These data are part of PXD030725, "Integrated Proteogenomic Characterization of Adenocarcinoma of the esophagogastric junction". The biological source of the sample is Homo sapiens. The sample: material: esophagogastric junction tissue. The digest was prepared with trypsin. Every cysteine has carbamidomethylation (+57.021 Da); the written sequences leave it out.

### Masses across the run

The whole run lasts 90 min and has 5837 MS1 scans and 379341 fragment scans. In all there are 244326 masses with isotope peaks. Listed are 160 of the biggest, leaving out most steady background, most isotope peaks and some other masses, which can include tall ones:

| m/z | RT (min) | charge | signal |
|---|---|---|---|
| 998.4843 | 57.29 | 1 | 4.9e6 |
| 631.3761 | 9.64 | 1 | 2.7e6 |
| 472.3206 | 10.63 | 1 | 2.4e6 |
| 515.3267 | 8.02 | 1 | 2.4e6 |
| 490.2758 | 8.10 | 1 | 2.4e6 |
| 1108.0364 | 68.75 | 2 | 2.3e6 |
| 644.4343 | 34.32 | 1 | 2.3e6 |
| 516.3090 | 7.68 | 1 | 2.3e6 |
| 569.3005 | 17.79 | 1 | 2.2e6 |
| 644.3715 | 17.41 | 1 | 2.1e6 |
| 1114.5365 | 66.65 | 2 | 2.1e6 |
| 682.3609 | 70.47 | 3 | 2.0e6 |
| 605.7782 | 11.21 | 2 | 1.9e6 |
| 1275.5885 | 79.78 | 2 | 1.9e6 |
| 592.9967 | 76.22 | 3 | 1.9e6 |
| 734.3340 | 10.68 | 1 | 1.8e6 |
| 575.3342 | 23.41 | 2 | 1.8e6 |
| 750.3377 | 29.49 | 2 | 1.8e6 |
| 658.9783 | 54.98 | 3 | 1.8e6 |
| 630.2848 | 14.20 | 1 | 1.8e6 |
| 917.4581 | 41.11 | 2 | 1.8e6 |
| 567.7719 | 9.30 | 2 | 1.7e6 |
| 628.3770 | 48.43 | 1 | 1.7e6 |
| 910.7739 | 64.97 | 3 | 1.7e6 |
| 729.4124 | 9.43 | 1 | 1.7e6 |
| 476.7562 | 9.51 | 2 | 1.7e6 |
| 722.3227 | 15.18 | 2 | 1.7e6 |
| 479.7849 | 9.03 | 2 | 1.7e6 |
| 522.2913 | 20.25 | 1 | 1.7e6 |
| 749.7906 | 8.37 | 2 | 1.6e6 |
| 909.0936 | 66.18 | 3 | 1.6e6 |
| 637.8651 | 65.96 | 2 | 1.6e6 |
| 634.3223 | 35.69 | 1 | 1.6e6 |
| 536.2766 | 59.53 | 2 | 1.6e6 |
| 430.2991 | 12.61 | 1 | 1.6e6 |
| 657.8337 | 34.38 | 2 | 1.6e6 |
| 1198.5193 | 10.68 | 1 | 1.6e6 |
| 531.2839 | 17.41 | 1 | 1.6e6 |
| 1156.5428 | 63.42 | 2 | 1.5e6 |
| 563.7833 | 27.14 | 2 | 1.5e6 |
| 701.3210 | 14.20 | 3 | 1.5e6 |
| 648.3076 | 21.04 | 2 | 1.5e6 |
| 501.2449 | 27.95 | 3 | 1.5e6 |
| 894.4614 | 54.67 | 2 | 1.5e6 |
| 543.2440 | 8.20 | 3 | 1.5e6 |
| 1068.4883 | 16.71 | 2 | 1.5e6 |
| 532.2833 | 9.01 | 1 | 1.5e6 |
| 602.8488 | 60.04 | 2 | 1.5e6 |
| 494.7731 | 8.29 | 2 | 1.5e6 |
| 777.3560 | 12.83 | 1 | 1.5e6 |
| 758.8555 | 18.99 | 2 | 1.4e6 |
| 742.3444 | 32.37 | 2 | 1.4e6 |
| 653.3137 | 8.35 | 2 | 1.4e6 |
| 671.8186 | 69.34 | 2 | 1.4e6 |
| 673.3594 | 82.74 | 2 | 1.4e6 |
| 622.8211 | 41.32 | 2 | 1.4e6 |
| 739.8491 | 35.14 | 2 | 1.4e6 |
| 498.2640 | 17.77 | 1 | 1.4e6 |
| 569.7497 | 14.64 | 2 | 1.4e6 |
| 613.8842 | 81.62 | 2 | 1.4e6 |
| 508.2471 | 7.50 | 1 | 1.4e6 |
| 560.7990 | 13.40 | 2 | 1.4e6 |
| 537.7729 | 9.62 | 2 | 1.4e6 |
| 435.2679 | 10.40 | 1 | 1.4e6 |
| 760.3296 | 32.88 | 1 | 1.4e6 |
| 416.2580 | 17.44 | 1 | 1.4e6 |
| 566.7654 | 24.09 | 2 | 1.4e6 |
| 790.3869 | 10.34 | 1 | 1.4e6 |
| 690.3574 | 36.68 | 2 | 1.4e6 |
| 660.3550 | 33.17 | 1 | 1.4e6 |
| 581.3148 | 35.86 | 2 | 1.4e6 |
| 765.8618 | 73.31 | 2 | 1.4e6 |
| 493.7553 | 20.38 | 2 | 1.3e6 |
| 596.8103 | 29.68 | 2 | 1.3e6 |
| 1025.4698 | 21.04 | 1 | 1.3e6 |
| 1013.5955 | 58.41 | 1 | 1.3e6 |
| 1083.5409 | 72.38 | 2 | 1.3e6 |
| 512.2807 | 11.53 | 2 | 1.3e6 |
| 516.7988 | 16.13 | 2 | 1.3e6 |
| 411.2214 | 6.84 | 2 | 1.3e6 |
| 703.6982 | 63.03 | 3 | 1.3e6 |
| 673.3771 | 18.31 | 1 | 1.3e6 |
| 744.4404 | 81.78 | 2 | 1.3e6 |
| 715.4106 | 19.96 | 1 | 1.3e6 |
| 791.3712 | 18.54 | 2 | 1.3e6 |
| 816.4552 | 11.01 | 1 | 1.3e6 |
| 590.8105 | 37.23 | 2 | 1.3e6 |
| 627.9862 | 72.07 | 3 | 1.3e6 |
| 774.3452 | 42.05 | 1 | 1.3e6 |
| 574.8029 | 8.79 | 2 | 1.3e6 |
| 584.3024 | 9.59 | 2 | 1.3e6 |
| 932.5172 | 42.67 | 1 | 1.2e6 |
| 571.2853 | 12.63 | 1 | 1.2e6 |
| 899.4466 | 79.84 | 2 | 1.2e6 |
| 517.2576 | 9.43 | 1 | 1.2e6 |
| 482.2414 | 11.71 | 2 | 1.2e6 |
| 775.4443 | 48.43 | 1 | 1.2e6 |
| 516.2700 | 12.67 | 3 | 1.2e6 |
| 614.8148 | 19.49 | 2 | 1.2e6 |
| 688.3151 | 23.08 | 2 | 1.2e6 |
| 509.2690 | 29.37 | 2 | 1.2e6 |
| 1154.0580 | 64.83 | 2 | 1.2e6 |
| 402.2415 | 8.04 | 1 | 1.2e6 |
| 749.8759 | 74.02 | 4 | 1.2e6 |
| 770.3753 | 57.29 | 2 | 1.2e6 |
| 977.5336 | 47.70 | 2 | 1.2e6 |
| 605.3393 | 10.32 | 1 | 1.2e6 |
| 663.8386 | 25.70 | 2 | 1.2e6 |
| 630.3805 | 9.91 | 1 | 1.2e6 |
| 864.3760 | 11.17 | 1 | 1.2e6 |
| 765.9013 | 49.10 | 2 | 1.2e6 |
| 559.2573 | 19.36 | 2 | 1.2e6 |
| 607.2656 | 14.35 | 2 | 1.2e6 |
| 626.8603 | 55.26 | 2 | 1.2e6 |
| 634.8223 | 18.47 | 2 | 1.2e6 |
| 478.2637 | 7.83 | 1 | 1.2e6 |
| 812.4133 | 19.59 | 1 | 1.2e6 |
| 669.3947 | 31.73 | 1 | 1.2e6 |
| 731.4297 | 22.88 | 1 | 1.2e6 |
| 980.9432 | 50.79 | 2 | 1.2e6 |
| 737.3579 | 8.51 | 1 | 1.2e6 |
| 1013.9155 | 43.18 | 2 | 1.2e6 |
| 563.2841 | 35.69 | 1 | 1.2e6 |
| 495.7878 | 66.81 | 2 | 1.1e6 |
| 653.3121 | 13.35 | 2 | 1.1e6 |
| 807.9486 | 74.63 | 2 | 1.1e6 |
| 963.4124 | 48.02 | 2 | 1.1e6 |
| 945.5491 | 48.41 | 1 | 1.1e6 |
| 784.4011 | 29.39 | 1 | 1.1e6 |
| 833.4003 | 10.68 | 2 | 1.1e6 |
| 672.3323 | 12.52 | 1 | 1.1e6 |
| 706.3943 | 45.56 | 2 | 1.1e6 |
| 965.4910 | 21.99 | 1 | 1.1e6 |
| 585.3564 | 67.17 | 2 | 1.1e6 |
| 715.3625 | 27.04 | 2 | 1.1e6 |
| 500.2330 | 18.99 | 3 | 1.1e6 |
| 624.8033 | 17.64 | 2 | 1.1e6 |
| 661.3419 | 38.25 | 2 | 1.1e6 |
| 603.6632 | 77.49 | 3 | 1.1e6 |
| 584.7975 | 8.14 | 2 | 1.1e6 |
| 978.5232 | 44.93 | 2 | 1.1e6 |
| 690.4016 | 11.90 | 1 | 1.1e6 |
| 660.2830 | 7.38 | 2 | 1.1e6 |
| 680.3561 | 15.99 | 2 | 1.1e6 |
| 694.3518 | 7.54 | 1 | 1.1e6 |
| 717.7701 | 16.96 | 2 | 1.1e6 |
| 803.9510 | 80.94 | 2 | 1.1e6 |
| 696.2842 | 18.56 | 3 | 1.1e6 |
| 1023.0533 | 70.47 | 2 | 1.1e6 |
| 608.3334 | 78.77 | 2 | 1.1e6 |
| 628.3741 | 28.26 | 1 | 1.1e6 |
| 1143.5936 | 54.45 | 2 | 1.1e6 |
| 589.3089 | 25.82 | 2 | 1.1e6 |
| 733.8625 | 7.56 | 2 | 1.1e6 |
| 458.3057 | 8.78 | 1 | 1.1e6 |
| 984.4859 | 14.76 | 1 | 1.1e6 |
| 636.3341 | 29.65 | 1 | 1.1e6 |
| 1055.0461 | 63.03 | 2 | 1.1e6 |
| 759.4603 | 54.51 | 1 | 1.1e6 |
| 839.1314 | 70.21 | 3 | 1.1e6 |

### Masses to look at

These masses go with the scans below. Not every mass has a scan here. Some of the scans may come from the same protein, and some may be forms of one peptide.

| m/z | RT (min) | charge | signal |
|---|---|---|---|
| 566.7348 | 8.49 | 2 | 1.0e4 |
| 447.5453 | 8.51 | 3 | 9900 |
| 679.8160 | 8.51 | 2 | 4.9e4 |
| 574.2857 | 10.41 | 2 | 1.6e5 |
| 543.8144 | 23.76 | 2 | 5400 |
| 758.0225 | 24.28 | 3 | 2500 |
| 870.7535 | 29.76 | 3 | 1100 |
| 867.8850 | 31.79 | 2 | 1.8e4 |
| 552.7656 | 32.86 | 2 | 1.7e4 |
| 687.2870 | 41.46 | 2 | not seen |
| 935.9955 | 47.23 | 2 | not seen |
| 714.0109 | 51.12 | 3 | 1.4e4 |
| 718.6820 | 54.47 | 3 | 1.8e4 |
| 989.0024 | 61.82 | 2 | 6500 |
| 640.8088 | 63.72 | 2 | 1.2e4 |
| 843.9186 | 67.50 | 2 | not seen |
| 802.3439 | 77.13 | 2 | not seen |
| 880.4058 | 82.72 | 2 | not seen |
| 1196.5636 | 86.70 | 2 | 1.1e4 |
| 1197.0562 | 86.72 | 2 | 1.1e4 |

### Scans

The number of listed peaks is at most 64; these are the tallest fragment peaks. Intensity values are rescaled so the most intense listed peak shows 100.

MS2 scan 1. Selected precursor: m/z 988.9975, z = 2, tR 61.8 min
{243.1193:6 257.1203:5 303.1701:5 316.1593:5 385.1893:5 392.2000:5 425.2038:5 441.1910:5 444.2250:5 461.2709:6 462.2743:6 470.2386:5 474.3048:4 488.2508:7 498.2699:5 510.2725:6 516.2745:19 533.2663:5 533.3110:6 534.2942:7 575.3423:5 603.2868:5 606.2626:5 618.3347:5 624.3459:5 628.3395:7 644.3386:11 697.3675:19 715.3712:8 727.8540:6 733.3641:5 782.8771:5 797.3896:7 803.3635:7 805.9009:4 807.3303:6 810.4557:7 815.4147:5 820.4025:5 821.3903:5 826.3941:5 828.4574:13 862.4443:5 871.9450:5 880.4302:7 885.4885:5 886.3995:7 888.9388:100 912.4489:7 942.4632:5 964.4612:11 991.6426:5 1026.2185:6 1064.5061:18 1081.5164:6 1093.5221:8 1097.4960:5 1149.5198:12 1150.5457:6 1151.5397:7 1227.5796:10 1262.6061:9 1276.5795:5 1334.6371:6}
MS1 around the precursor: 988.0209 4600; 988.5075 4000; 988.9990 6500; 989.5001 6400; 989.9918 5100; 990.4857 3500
Peptide call: SIPAFQALGQDCNTSLVR (confidence 0.99)
Protein: Nuclear receptor subfamily 2 group C member 2 (NR2C2, P49116)
Marked peaks: y4 (474.3048) | y5 (575.3423) | y8 (964.4612) | y10 (1149.5198) | y11 (1262.6061) | y16++ (888.9388) | b5 (516.2745) | b6 (644.3386) | b7 (715.3712) | b8 (828.4574) | b9 (885.4885) | y16-NH3++ (880.4302) | b5-H2O (498.2699) | b7-H2O (697.3675) | b8-H2O (810.4557) | int(PAFQ) (444.2250) | int(PAFQAL) (628.3395)

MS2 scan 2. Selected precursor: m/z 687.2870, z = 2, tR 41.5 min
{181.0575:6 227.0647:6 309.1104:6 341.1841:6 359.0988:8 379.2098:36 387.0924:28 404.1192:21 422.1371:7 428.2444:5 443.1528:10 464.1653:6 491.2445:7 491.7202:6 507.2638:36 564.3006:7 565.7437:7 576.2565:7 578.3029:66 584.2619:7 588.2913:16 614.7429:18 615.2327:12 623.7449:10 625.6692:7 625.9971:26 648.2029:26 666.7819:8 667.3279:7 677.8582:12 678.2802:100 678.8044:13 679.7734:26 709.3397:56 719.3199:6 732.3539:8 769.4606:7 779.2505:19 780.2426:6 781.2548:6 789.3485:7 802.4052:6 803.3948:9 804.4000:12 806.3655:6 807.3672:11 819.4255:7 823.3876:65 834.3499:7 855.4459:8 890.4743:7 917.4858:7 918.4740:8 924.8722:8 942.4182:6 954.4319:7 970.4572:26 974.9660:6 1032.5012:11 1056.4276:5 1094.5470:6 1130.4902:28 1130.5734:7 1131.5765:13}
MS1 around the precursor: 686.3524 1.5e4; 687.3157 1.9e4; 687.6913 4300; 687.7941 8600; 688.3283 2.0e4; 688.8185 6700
Peptide call: QDCFNMAQGFR (confidence 0.99)
Protein: 2'-5'-oligoadenylate synthase 3 (OAS3, Q9Y6K5)
Marked peaks: y3 (379.2098) | y4 (507.2638) | y5 (578.3029) | y6 (709.3397) | y7 (823.3876) | y8 (970.4572) | y9 (1130.4902) | y9++ (565.7437) | b3 (404.1192) | y7-NH3 (806.3655) | y10-NH3++ (614.7429) | b2-NH3 (227.0647) | b3-NH3 (387.0924) | b5-NH3 (648.2029) | b6-NH3 (779.2505) | prec-H2O++ (678.2802)

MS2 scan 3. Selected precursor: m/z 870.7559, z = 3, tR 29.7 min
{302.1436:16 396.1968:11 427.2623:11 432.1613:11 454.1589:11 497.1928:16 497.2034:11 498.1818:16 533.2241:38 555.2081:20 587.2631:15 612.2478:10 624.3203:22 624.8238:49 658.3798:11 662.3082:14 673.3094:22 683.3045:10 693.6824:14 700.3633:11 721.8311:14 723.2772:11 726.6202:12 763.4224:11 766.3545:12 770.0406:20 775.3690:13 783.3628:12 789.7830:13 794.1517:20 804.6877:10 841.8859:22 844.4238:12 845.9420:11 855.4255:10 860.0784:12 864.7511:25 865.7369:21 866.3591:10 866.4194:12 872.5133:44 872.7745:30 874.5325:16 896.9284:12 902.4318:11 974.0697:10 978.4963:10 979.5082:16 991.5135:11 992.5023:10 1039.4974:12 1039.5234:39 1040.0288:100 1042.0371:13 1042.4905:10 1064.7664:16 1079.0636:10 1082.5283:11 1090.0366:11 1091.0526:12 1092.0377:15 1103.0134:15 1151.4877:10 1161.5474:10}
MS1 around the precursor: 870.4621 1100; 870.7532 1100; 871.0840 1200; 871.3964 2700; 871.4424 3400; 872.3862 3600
Peptide call: no confident match

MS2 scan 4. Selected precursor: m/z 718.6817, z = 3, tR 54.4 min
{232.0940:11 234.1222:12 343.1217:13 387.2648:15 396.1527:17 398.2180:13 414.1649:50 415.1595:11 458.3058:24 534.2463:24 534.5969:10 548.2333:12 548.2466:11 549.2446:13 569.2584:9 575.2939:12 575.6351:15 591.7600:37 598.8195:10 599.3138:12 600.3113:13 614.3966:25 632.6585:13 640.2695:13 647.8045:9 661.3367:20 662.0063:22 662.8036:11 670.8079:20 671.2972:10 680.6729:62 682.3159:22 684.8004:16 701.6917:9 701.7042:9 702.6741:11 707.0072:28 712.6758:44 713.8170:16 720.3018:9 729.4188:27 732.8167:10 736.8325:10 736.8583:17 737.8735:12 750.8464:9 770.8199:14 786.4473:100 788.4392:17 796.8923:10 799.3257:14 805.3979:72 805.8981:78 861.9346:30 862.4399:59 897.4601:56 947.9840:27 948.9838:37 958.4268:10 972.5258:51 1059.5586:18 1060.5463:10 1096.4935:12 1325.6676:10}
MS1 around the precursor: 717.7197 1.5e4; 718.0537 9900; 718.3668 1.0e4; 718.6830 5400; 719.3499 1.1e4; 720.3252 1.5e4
Peptide call: unknown

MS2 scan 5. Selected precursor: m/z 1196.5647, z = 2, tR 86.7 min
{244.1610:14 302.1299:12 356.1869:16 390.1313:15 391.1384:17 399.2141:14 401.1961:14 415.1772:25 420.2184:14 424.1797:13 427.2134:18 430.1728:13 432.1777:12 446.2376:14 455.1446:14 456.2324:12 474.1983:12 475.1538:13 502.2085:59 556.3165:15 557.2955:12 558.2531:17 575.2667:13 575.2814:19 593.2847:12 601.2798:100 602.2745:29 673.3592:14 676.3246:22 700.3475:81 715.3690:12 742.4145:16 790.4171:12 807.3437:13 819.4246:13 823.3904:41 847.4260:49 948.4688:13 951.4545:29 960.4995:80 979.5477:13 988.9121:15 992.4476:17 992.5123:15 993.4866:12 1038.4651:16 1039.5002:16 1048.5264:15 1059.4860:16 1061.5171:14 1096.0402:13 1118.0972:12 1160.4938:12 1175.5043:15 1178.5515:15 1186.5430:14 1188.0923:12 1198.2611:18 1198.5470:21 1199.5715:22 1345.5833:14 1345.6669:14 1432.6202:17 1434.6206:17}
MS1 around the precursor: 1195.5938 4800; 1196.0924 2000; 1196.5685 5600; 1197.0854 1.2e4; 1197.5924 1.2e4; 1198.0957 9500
Peptide call: SDADLVVFLSCFSQFTEQGNK (confidence 0.99)
Protein: 2'-5'-oligoadenylate synthase 3 (OAS3, Q9Y6K5)
Marked peaks: y4 (446.2376) | y5 (575.2814) | y6 (676.3246) | y7 (823.3904) | y8 (951.4545) | y9 (1038.4651) | y10++ (593.2847) | y11 (1345.5833) | y12 (1432.6202) | b5 (502.2085) | b6 (601.2798) | b7 (700.3475) | b8 (847.4260) | b9 (960.4995) | y5-NH3 (558.2531) | y17-H2O++ (993.4866) | a8 (819.4246)

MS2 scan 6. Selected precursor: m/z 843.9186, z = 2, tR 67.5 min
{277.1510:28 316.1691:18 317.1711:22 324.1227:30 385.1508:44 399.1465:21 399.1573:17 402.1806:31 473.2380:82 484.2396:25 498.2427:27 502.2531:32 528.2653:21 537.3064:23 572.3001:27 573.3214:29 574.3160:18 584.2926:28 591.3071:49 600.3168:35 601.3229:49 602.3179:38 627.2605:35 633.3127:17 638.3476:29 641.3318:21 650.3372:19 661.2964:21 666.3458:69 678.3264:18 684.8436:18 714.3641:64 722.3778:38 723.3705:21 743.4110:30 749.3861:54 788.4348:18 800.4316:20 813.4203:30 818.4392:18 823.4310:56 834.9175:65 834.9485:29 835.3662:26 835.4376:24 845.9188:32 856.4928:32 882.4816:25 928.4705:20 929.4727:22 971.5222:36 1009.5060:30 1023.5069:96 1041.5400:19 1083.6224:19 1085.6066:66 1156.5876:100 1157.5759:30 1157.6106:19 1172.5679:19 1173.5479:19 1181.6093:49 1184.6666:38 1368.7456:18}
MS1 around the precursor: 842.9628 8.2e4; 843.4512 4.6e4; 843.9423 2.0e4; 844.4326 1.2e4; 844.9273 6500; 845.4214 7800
Peptide call: QLCIYWTINYNAK (confidence 0.85)
Protein: 2'-5'-oligoadenylate synthase 3 (OAS3, Q9Y6K5)
Marked peaks: y6 (722.3778) | y7 (823.4310) | y8 (1009.5060) | y9 (1172.5679) | b3 (402.1806) | b5 (678.3264) | b3-NH3 (385.1508) | b4-NH3 (498.2427) | b5-NH3 (661.2964) | prec-H2O++ (834.9175)

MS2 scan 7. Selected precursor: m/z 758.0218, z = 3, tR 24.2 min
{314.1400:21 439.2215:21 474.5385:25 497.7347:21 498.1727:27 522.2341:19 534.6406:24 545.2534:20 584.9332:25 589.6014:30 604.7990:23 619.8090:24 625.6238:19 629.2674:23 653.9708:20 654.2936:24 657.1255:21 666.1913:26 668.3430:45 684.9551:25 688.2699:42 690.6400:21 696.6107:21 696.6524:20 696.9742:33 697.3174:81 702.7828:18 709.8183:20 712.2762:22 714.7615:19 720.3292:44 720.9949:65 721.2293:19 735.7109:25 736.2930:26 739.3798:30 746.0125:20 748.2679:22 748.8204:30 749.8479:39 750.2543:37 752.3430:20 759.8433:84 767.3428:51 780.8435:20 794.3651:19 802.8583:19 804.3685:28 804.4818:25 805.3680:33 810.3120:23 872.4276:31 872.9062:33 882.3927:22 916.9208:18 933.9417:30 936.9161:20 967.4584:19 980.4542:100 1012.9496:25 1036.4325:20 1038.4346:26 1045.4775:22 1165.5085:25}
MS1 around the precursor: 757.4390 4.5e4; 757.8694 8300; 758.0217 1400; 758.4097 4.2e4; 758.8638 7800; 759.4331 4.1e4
Peptide call: IAQSQHNQSLECHAFLCTK (confidence 0.99)
Protein: Low density lipoprotein receptor adapter protein 1 (LDLRAP1, Q5SW96)
Marked peaks: y5 (668.3430) | y6 (739.3798) | y9 (1165.5085) | y13++ (804.3685) | y14++ (872.9062) | y15++ (936.9161) | y16++ (980.4542) | y17+++ (696.6524) | y18+++ (720.3292) | b9++ (497.7347) | b13++ (767.3428) | b14++ (802.8583) | b17++ (1012.9496) | b14-NH3++ (794.3651) | prec-NH3+++ (752.3430) | int(ECHA) (498.1727) | int(FLCT) (522.2341)

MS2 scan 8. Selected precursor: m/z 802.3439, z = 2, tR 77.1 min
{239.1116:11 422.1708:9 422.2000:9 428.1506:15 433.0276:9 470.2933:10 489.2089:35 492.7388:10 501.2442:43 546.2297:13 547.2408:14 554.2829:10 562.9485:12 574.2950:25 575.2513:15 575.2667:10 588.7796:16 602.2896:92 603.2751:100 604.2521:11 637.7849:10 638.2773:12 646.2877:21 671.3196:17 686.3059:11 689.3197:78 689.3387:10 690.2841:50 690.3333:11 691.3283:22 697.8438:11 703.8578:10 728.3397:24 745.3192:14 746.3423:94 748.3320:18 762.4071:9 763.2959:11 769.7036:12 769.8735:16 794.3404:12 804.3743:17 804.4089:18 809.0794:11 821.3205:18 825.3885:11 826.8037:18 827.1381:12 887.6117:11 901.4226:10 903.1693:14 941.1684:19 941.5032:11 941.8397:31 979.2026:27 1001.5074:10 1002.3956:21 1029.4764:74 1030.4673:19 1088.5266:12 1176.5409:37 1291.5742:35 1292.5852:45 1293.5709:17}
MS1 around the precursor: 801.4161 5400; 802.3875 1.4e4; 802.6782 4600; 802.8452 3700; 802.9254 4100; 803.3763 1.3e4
Peptide call: HTSYISGPWFDMY (confidence 0.99)
Protein: Carnitine O-palmitoyltransferase 2, mitochondrial (CPT2, P23786)
Marked peaks: y3 (428.1506) | y8 (1002.3956) | b2 (239.1116) | b4 (489.2089) | b5 (602.2896) | b6 (689.3197) | b7 (746.3423) | b8++ (422.2000) | b9 (1029.4764) | b10 (1176.5409) | b10++ (588.7796) | b11 (1291.5742) | b11++ (646.2877) | b6-H2O (671.3196) | b7-H2O (728.3397) | b8-H2O (825.3885) | a5 (574.2950) | int(PWFD) (546.2297) | b11 13C (1292.5852)

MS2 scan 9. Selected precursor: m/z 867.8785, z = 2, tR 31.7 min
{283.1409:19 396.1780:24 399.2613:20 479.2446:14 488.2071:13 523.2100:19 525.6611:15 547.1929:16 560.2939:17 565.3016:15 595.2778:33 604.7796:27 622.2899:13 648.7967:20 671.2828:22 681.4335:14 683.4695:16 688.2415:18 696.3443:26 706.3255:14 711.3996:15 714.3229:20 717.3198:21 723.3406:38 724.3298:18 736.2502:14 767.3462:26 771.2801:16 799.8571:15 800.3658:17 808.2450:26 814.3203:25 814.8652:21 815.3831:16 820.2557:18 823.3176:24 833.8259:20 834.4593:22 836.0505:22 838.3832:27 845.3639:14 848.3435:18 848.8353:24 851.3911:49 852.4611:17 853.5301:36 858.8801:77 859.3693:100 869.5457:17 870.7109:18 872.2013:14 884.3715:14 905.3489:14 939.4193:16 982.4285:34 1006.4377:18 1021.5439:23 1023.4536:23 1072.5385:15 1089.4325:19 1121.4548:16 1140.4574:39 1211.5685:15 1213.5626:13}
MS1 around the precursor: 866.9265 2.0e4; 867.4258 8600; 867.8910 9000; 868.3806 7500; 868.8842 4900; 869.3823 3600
Peptide call: HSAGELQQMMVECSK (confidence 0.90)
Protein: Carnitine O-palmitoyltransferase 2, mitochondrial (CPT2, P23786)
Marked peaks: y4 (523.2100) | y5 (622.2899) | y7 (884.3715) | y9 (1140.4574) | b6 (595.2778) | b7 (723.3406) | b8 (851.3911) | b9 (982.4285) | b12++ (671.2828) | b7-NH3 (706.3255) | prec-H2O++ (858.8801) | prec-NH3++ (859.3693)

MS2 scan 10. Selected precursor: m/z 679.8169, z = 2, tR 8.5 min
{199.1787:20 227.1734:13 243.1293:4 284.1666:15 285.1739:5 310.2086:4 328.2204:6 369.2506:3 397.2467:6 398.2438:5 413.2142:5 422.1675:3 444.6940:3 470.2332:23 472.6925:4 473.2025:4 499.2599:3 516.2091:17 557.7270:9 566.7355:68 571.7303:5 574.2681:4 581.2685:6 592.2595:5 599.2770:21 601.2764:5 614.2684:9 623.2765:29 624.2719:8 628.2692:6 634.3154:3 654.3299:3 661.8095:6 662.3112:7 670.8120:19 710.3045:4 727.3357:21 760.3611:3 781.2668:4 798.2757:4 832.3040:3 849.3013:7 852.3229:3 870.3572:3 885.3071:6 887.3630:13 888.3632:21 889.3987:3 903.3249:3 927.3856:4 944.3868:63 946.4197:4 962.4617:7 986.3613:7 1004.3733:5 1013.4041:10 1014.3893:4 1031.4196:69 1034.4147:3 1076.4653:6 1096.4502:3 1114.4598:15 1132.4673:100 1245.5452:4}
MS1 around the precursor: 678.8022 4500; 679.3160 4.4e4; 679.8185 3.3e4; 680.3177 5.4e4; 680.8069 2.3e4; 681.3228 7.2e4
Peptide call: LLTSGCQEGEHK (confidence 0.99)
Protein: 2'-5'-oligoadenylate synthase 3 (OAS3, Q9Y6K5)
Marked peaks: y2 (284.1666) | y3 (413.2142) | y4 (470.2332) | y5 (599.2770) | y6 (727.3357) | y7 (887.3630) | y8 (944.3868) | y8++ (472.6925) | y9 (1031.4196) | y9++ (516.2091) | y10 (1132.4673) | y10++ (566.7355) | y11 (1245.5452) | y11++ (623.2765) | b2 (227.1734) | b3 (328.2204) | b7 (760.3611) | b8 (889.3987) | b9 (946.4197) | y5-H2O (581.2685) | y6-NH3 (710.3045) | y9-H2O (1013.4041) | y9-NH3 (1014.3893) | y10-H2O (1114.4598) | y10-H2O++ (557.7270) | y11-H2O++ (614.2684) | b3-H2O (310.2086) | b4-H2O (397.2467) | a2 (199.1787) | prec-H2O++ (670.8120)

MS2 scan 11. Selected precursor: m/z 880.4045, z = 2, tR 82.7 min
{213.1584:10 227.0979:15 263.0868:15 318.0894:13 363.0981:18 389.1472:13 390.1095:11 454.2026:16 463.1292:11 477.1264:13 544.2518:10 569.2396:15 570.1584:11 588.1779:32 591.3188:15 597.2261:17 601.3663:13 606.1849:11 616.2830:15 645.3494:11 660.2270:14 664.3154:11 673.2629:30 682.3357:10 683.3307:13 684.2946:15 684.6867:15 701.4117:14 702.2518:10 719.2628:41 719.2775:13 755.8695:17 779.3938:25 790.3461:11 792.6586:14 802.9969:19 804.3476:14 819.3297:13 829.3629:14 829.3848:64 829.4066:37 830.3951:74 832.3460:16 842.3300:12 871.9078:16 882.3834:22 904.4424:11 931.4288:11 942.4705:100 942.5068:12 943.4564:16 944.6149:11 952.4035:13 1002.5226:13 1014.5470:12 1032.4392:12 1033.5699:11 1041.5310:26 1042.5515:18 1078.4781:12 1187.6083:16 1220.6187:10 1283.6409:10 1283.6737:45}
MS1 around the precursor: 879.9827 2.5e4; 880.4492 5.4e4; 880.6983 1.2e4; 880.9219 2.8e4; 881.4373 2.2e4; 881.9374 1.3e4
Peptide call: GGCDSELVIFLDCFK (confidence 0.99)
Protein: 2'-5'-oligoadenylate synthase 3 (OAS3, Q9Y6K5)
Marked peaks: y4 (569.2396) | y5 (682.3357) | y6 (829.3848) | y7 (942.4705) | y8 (1041.5310) | y10 (1283.6737) | b4 (390.1095) | b6 (606.1849) | b7 (719.2628) | b9 (931.4288) | b10 (1078.4781) | y5-H2O (664.3154) | b6-H2O (588.1779) | prec-NH3++ (871.9078) | int(CDS) (363.0981) | int(LDC) (389.1472)

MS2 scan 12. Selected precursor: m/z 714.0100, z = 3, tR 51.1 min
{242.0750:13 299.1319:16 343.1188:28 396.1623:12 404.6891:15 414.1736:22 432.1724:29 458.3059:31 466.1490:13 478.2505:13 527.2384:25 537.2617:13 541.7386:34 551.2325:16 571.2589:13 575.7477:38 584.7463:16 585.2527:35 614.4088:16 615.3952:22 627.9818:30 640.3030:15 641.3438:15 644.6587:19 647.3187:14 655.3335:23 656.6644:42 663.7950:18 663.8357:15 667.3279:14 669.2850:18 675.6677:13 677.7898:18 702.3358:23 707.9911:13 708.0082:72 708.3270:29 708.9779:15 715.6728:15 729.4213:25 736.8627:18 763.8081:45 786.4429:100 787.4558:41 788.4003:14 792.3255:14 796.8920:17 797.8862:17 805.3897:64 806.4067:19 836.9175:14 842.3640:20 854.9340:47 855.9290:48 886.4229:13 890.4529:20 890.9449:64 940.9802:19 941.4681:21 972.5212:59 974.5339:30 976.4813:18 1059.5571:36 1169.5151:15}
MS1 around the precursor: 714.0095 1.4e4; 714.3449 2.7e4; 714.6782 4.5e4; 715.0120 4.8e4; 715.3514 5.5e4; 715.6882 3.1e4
Peptide call: DGSTAVHFEHSWGDGVAVLR (confidence 0.99)
Protein: Carnitine O-palmitoyltransferase 2, mitochondrial (CPT2, P23786)
Marked peaks: y4 (458.3059) | y6 (614.4088) | y7 (729.4213) | y8 (786.4429) | y9 (972.5212) | y10 (1059.5571) | y13++ (736.8627) | y14++ (805.3897) | y15++ (854.9340) | y16++ (890.4529) | y17++ (940.9802) | y19+++ (675.6677) | b5 (432.1724) | b11++ (584.7463) | b12++ (677.7898) | b14++ (763.8081) | b15++ (792.3255) | y9-NH3++ (478.2505) | y14-NH3++ (796.8920) | b3-H2O (242.0750) | b4-H2O (343.1188) | b11-H2O++ (575.7477) | prec-H2O+++ (708.0082) | prec-NH3+++ (708.3270) | int(HFE-H2O) (396.1623) | int(HFE) (414.1736) | int(HFEH) (551.2325)

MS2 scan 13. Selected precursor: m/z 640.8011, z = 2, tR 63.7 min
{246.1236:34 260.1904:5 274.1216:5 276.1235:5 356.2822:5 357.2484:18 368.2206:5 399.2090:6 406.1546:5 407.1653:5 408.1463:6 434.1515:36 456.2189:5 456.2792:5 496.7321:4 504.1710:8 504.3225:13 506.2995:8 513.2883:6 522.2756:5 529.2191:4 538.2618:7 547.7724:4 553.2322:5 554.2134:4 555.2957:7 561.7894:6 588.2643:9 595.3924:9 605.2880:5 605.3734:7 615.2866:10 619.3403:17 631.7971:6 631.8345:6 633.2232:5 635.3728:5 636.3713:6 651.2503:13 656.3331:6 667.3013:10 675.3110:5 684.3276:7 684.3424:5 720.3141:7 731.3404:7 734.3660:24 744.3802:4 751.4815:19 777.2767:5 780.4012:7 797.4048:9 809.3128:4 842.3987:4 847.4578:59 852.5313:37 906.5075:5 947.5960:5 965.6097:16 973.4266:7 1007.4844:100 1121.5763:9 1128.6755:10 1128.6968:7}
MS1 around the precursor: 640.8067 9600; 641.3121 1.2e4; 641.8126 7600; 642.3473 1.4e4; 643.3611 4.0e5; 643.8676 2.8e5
Peptide call: CLCLDDFPIK (confidence 0.99)
Protein: Carnitine O-palmitoyltransferase 2, mitochondrial (CPT2, P23786)
Marked peaks: y3 (357.2484) | y4 (504.3225) | y5 (619.3403) | y6 (734.3660) | y7 (847.4578) | y8 (1007.4844) | b2 (274.1216) | b3 (434.1515) | b6 (777.2767) | b4-H2O (529.2191) | a2 (246.1236) | a3 (406.1546) | prec-H2O++ (631.7971) | int(CLDD) (504.1710)

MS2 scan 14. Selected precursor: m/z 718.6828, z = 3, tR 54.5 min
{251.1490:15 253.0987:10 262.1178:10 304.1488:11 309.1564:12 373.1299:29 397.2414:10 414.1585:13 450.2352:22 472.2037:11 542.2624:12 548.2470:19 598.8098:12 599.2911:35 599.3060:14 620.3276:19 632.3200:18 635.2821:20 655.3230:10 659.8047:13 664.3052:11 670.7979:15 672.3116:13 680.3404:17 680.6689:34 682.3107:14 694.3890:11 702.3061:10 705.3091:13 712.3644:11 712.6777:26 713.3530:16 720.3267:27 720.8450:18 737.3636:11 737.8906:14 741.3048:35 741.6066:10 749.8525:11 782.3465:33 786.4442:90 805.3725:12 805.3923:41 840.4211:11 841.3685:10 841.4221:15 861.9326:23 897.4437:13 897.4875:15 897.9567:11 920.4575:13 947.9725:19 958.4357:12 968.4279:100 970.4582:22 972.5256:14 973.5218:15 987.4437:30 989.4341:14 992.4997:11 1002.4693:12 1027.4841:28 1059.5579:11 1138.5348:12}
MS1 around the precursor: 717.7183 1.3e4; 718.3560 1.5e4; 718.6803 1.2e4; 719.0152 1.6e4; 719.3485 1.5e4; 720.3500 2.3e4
Peptide call: not identified

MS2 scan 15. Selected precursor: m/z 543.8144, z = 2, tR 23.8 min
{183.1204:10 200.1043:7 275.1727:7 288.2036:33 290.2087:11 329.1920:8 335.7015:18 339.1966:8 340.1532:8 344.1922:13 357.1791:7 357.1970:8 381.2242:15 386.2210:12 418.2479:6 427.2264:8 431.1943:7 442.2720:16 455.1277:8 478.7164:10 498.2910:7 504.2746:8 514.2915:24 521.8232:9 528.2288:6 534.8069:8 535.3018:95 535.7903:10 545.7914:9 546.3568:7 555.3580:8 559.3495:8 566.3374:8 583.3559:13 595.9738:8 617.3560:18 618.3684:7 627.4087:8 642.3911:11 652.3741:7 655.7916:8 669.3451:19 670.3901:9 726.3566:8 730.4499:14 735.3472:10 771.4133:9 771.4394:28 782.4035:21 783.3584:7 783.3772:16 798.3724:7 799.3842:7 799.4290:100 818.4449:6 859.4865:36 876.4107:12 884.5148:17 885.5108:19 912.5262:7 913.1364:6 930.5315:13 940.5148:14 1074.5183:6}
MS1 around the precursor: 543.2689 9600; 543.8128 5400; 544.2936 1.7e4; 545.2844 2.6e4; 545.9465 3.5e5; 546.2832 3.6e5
Peptide call: RAEIISEIR (confidence 0.99)
Protein: 2'-5'-oligoadenylate synthase 3 (OAS3, Q9Y6K5)
Marked peaks: y2 (288.2036) | y4 (504.2746) | y5 (617.3560) | y6 (730.4499) | y7 (859.4865) | y8 (930.5315) | b5 (583.3559) | b6 (670.3901) | b6++ (335.7015) | b7 (799.4290) | b8 (912.5262) | b5-NH3 (566.3374) | b6-H2O (652.3741) | b7-NH3 (782.4035) | a3 (329.1920) | a6 (642.3911) | a7 (771.4394) | prec-H2O++ (534.8069) | prec-NH3++ (535.3018)

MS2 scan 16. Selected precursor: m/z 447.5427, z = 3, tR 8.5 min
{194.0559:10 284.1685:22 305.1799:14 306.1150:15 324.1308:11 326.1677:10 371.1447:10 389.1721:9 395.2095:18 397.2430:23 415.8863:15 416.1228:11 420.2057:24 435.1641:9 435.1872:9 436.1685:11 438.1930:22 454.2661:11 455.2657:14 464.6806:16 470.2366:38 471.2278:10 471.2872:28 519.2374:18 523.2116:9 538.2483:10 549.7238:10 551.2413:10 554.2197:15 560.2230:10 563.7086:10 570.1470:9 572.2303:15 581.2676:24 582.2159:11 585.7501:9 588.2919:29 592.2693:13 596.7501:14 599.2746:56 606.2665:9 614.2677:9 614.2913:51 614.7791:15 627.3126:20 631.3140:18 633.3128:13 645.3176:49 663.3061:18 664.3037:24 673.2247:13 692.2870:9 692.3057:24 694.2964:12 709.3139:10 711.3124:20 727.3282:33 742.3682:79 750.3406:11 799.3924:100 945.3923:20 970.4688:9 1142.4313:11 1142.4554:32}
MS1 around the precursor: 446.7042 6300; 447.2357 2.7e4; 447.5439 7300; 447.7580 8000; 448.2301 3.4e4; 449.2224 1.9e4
Peptide call: LLT(-h2o)SGCQEGEHK (confidence 0.45); else LLTS(-h2o)GCQEGEHK (confidence 0.30); else LLTSGCQE(-h2o)GEHK (confidence 0.05)
Protein: 2'-5'-oligoadenylate synthase 3 (OAS3, Q9Y6K5), if the peptide is right
Marked peaks for the leading candidate: y2 (284.1685) | y4 (470.2366) | y5 (599.2746) | y6 (727.3282) | y11++ (614.2677) | b4 (397.2430) | b5 (454.2661) | b6 (614.2913) | b7 (742.3682) | y3-H2O (395.2095) | y5-H2O (581.2676) | y6-H2O (709.3139) | y7-H2O++ (435.1872) | int(GEH-H2O) (306.1150) | int(GEH) (324.1308)

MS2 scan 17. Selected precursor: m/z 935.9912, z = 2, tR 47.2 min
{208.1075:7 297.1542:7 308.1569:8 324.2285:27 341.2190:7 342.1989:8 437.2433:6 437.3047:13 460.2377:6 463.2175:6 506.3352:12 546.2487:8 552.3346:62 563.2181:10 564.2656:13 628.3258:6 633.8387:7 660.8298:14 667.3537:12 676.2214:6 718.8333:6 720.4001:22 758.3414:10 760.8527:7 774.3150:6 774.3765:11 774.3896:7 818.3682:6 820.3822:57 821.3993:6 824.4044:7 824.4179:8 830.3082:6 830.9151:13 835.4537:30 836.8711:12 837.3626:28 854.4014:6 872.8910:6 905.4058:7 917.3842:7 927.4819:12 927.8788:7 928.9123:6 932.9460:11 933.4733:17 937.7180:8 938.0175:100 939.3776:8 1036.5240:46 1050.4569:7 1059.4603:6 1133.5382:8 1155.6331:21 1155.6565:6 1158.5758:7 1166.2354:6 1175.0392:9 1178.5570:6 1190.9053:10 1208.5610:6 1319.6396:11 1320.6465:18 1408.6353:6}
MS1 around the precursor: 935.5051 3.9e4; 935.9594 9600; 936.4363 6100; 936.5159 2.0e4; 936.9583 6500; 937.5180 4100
Peptide call: PIILDPADPTGNLGHNAR (confidence 0.85)
Protein: 2'-5'-oligoadenylate synthase 3 (OAS3, Q9Y6K5)
Marked peaks: y6 (667.3537) | y10 (1036.5240) | y13 (1319.6396) | y15++ (774.3765) | y16++ (830.9151) | b3 (324.2285) | b4 (437.3047) | b5 (552.3346) | b8 (835.4537) | y8-NH3 (821.3993) | y11-H2O (1133.5382) | prec-NH3++ (927.4819) | int(ILD) (342.1989)

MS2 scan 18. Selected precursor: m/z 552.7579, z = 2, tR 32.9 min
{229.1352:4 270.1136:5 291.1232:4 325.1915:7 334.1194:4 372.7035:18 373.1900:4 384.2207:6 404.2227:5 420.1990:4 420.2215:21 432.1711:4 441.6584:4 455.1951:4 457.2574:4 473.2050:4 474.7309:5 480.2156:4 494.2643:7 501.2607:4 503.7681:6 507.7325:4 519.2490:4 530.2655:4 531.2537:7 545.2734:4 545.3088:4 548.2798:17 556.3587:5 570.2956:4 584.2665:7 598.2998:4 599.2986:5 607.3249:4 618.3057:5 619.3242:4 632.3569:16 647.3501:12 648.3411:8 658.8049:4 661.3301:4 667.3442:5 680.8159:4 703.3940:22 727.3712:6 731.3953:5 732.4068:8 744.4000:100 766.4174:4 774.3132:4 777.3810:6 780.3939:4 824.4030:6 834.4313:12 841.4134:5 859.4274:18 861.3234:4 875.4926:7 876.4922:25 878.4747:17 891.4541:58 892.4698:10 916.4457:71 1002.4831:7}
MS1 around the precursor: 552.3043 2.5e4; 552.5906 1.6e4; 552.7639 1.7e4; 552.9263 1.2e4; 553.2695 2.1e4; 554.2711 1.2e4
Peptide call: GMGDPVQSWK (confidence 0.99)
Protein: 2'-5'-oligoadenylate synthase 3 (OAS3, Q9Y6K5)
Marked peaks: y3 (420.2215) | y4 (548.2798) | y5 (647.3501) | y6 (744.4000) | y6++ (372.7035) | y7 (859.4274) | y8 (916.4457) | y4-H2O (530.2655) | y4-NH3 (531.2537) | y6-NH3 (727.3712) | y7-H2O (841.4134)

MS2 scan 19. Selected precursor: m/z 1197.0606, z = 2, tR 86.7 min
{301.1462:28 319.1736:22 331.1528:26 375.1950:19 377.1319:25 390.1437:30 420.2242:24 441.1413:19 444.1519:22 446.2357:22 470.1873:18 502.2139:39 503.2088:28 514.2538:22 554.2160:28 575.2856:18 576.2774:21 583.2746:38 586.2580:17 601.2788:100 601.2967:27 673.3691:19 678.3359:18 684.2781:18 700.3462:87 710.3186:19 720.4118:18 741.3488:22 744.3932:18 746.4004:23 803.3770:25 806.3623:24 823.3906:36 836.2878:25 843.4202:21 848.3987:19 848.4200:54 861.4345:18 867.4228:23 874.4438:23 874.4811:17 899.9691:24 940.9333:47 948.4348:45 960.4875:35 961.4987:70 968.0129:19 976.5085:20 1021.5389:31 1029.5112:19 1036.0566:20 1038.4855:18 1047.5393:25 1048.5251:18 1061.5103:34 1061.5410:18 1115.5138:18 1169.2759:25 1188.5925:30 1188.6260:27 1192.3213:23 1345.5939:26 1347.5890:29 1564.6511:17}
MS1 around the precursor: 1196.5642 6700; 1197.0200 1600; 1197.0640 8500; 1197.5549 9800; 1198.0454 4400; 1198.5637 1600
Peptide call: SDADLVVFLSCFSQFTEQGNK with an M+1 precursor (confidence 0.85)
Protein: 2'-5'-oligoadenylate synthase 3 (OAS3, Q9Y6K5)
Marked peaks: y4 (446.2357) | y5 (575.2856) | y7 (823.3906) | y9 (1038.4855) | y11 (1345.5939) | b5 (502.2139) | b6 (601.2788) | b7 (700.3462) | b9 (960.4875) | b10 (1047.5393) | y3-NH3 (301.1462) | y7-NH3 (806.3623) | b6-H2O (583.2746) | b10-H2O (1029.5112) | b9 13C (961.4987)

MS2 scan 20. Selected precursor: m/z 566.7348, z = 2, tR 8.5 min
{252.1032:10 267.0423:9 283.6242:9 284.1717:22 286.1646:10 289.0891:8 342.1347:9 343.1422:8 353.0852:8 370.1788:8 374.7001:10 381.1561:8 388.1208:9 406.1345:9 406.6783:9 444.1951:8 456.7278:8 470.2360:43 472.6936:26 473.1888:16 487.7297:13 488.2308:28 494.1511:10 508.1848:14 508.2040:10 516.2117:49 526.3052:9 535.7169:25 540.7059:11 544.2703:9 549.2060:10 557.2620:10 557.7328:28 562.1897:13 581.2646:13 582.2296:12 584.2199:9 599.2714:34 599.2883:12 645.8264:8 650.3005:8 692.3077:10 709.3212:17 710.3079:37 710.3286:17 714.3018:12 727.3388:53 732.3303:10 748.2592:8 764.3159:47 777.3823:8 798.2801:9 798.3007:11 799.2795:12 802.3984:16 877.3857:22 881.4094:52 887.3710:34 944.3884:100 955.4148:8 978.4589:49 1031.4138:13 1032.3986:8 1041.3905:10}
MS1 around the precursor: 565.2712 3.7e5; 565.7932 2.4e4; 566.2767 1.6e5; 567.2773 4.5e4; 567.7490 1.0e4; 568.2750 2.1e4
Against scan 10, this peptide measures about 226.16 Da lighter. Recurring here: scan 10's y4, y5, y6, y7, y8, y8++, y9 and y9++.
Peptide call: TSGCQEGEHK (confidence 0.99)
Protein: 2'-5'-oligoadenylate synthase 3 (OAS3, Q9Y6K5)
Marked peaks: y2 (284.1717) | y4 (470.2360) | y5 (599.2714) | y6 (727.3388) | y7 (887.3710) | y7++ (444.1951) | y8 (944.3884) | y8++ (472.6936) | y9 (1031.4138) | y9++ (516.2117) | b4 (406.1345) | y5-H2O (581.2646) | y6-H2O (709.3212) | y6-NH3 (710.3079) | b4-H2O (388.1208) | prec-H2O++ (557.7328)

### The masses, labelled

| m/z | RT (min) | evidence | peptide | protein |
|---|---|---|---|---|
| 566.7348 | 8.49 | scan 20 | TSGCQEGEHK | OAS3 |
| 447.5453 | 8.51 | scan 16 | LLT(-h2o)SGCQEGEHK (only a guess) | OAS3, if the peptide is right |
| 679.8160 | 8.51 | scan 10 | LLTSGCQEGEHK | OAS3 |
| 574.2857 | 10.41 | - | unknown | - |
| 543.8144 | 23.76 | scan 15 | RAEIISEIR | OAS3 |
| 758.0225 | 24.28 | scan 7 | IAQSQHNQSLECHAFLCTK | LDLRAP1 |
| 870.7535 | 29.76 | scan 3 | unknown | - |
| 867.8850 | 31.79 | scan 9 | HSAGELQQMMVECSK | CPT2 |
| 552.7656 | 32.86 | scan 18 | GMGDPVQSWK | OAS3 |
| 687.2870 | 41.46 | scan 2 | QDCFNMAQGFR | OAS3 |
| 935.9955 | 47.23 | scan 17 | PIILDPADPTGNLGHNAR | OAS3 |
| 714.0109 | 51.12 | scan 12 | DGSTAVHFEHSWGDGVAVLR | CPT2 |
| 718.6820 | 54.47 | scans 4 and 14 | unknown | - |
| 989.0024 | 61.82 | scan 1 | SIPAFQALGQDCNTSLVR | NR2C2 |
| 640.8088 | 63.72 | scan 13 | CLCLDDFPIK | CPT2 |
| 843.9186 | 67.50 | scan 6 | QLCIYWTINYNAK | OAS3 |
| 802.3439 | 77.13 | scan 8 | HTSYISGPWFDMY | CPT2 |
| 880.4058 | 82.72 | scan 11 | GGCDSELVIFLDCFK | OAS3 |
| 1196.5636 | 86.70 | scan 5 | SDADLVVFLSCFSQFTEQGNK | OAS3 |
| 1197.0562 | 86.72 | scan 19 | SDADLVVFLSCFSQFTEQGNK with an M+1 precursor | OAS3 |

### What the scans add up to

- Scans 2, 5, 6, 10, 11, 15, 17, 18, 19 and 20: 9 peptides of 2'-5'-oligoadenylate synthase 3 (OAS3, Q9Y6K5). These scans cover residues 71-85, 332-341, 569-580, 646-656, 815-844, 1007-1019 and 1036-1053 of its 1087 residues. Scan 16 may belong here too.
- Scans 8, 9, 12 and 13: 4 peptides of Carnitine O-palmitoyltransferase 2, mitochondrial (CPT2, P23786). These scans cover residues 108-120, 324-333, 363-382 and 523-537 of its 658 residues.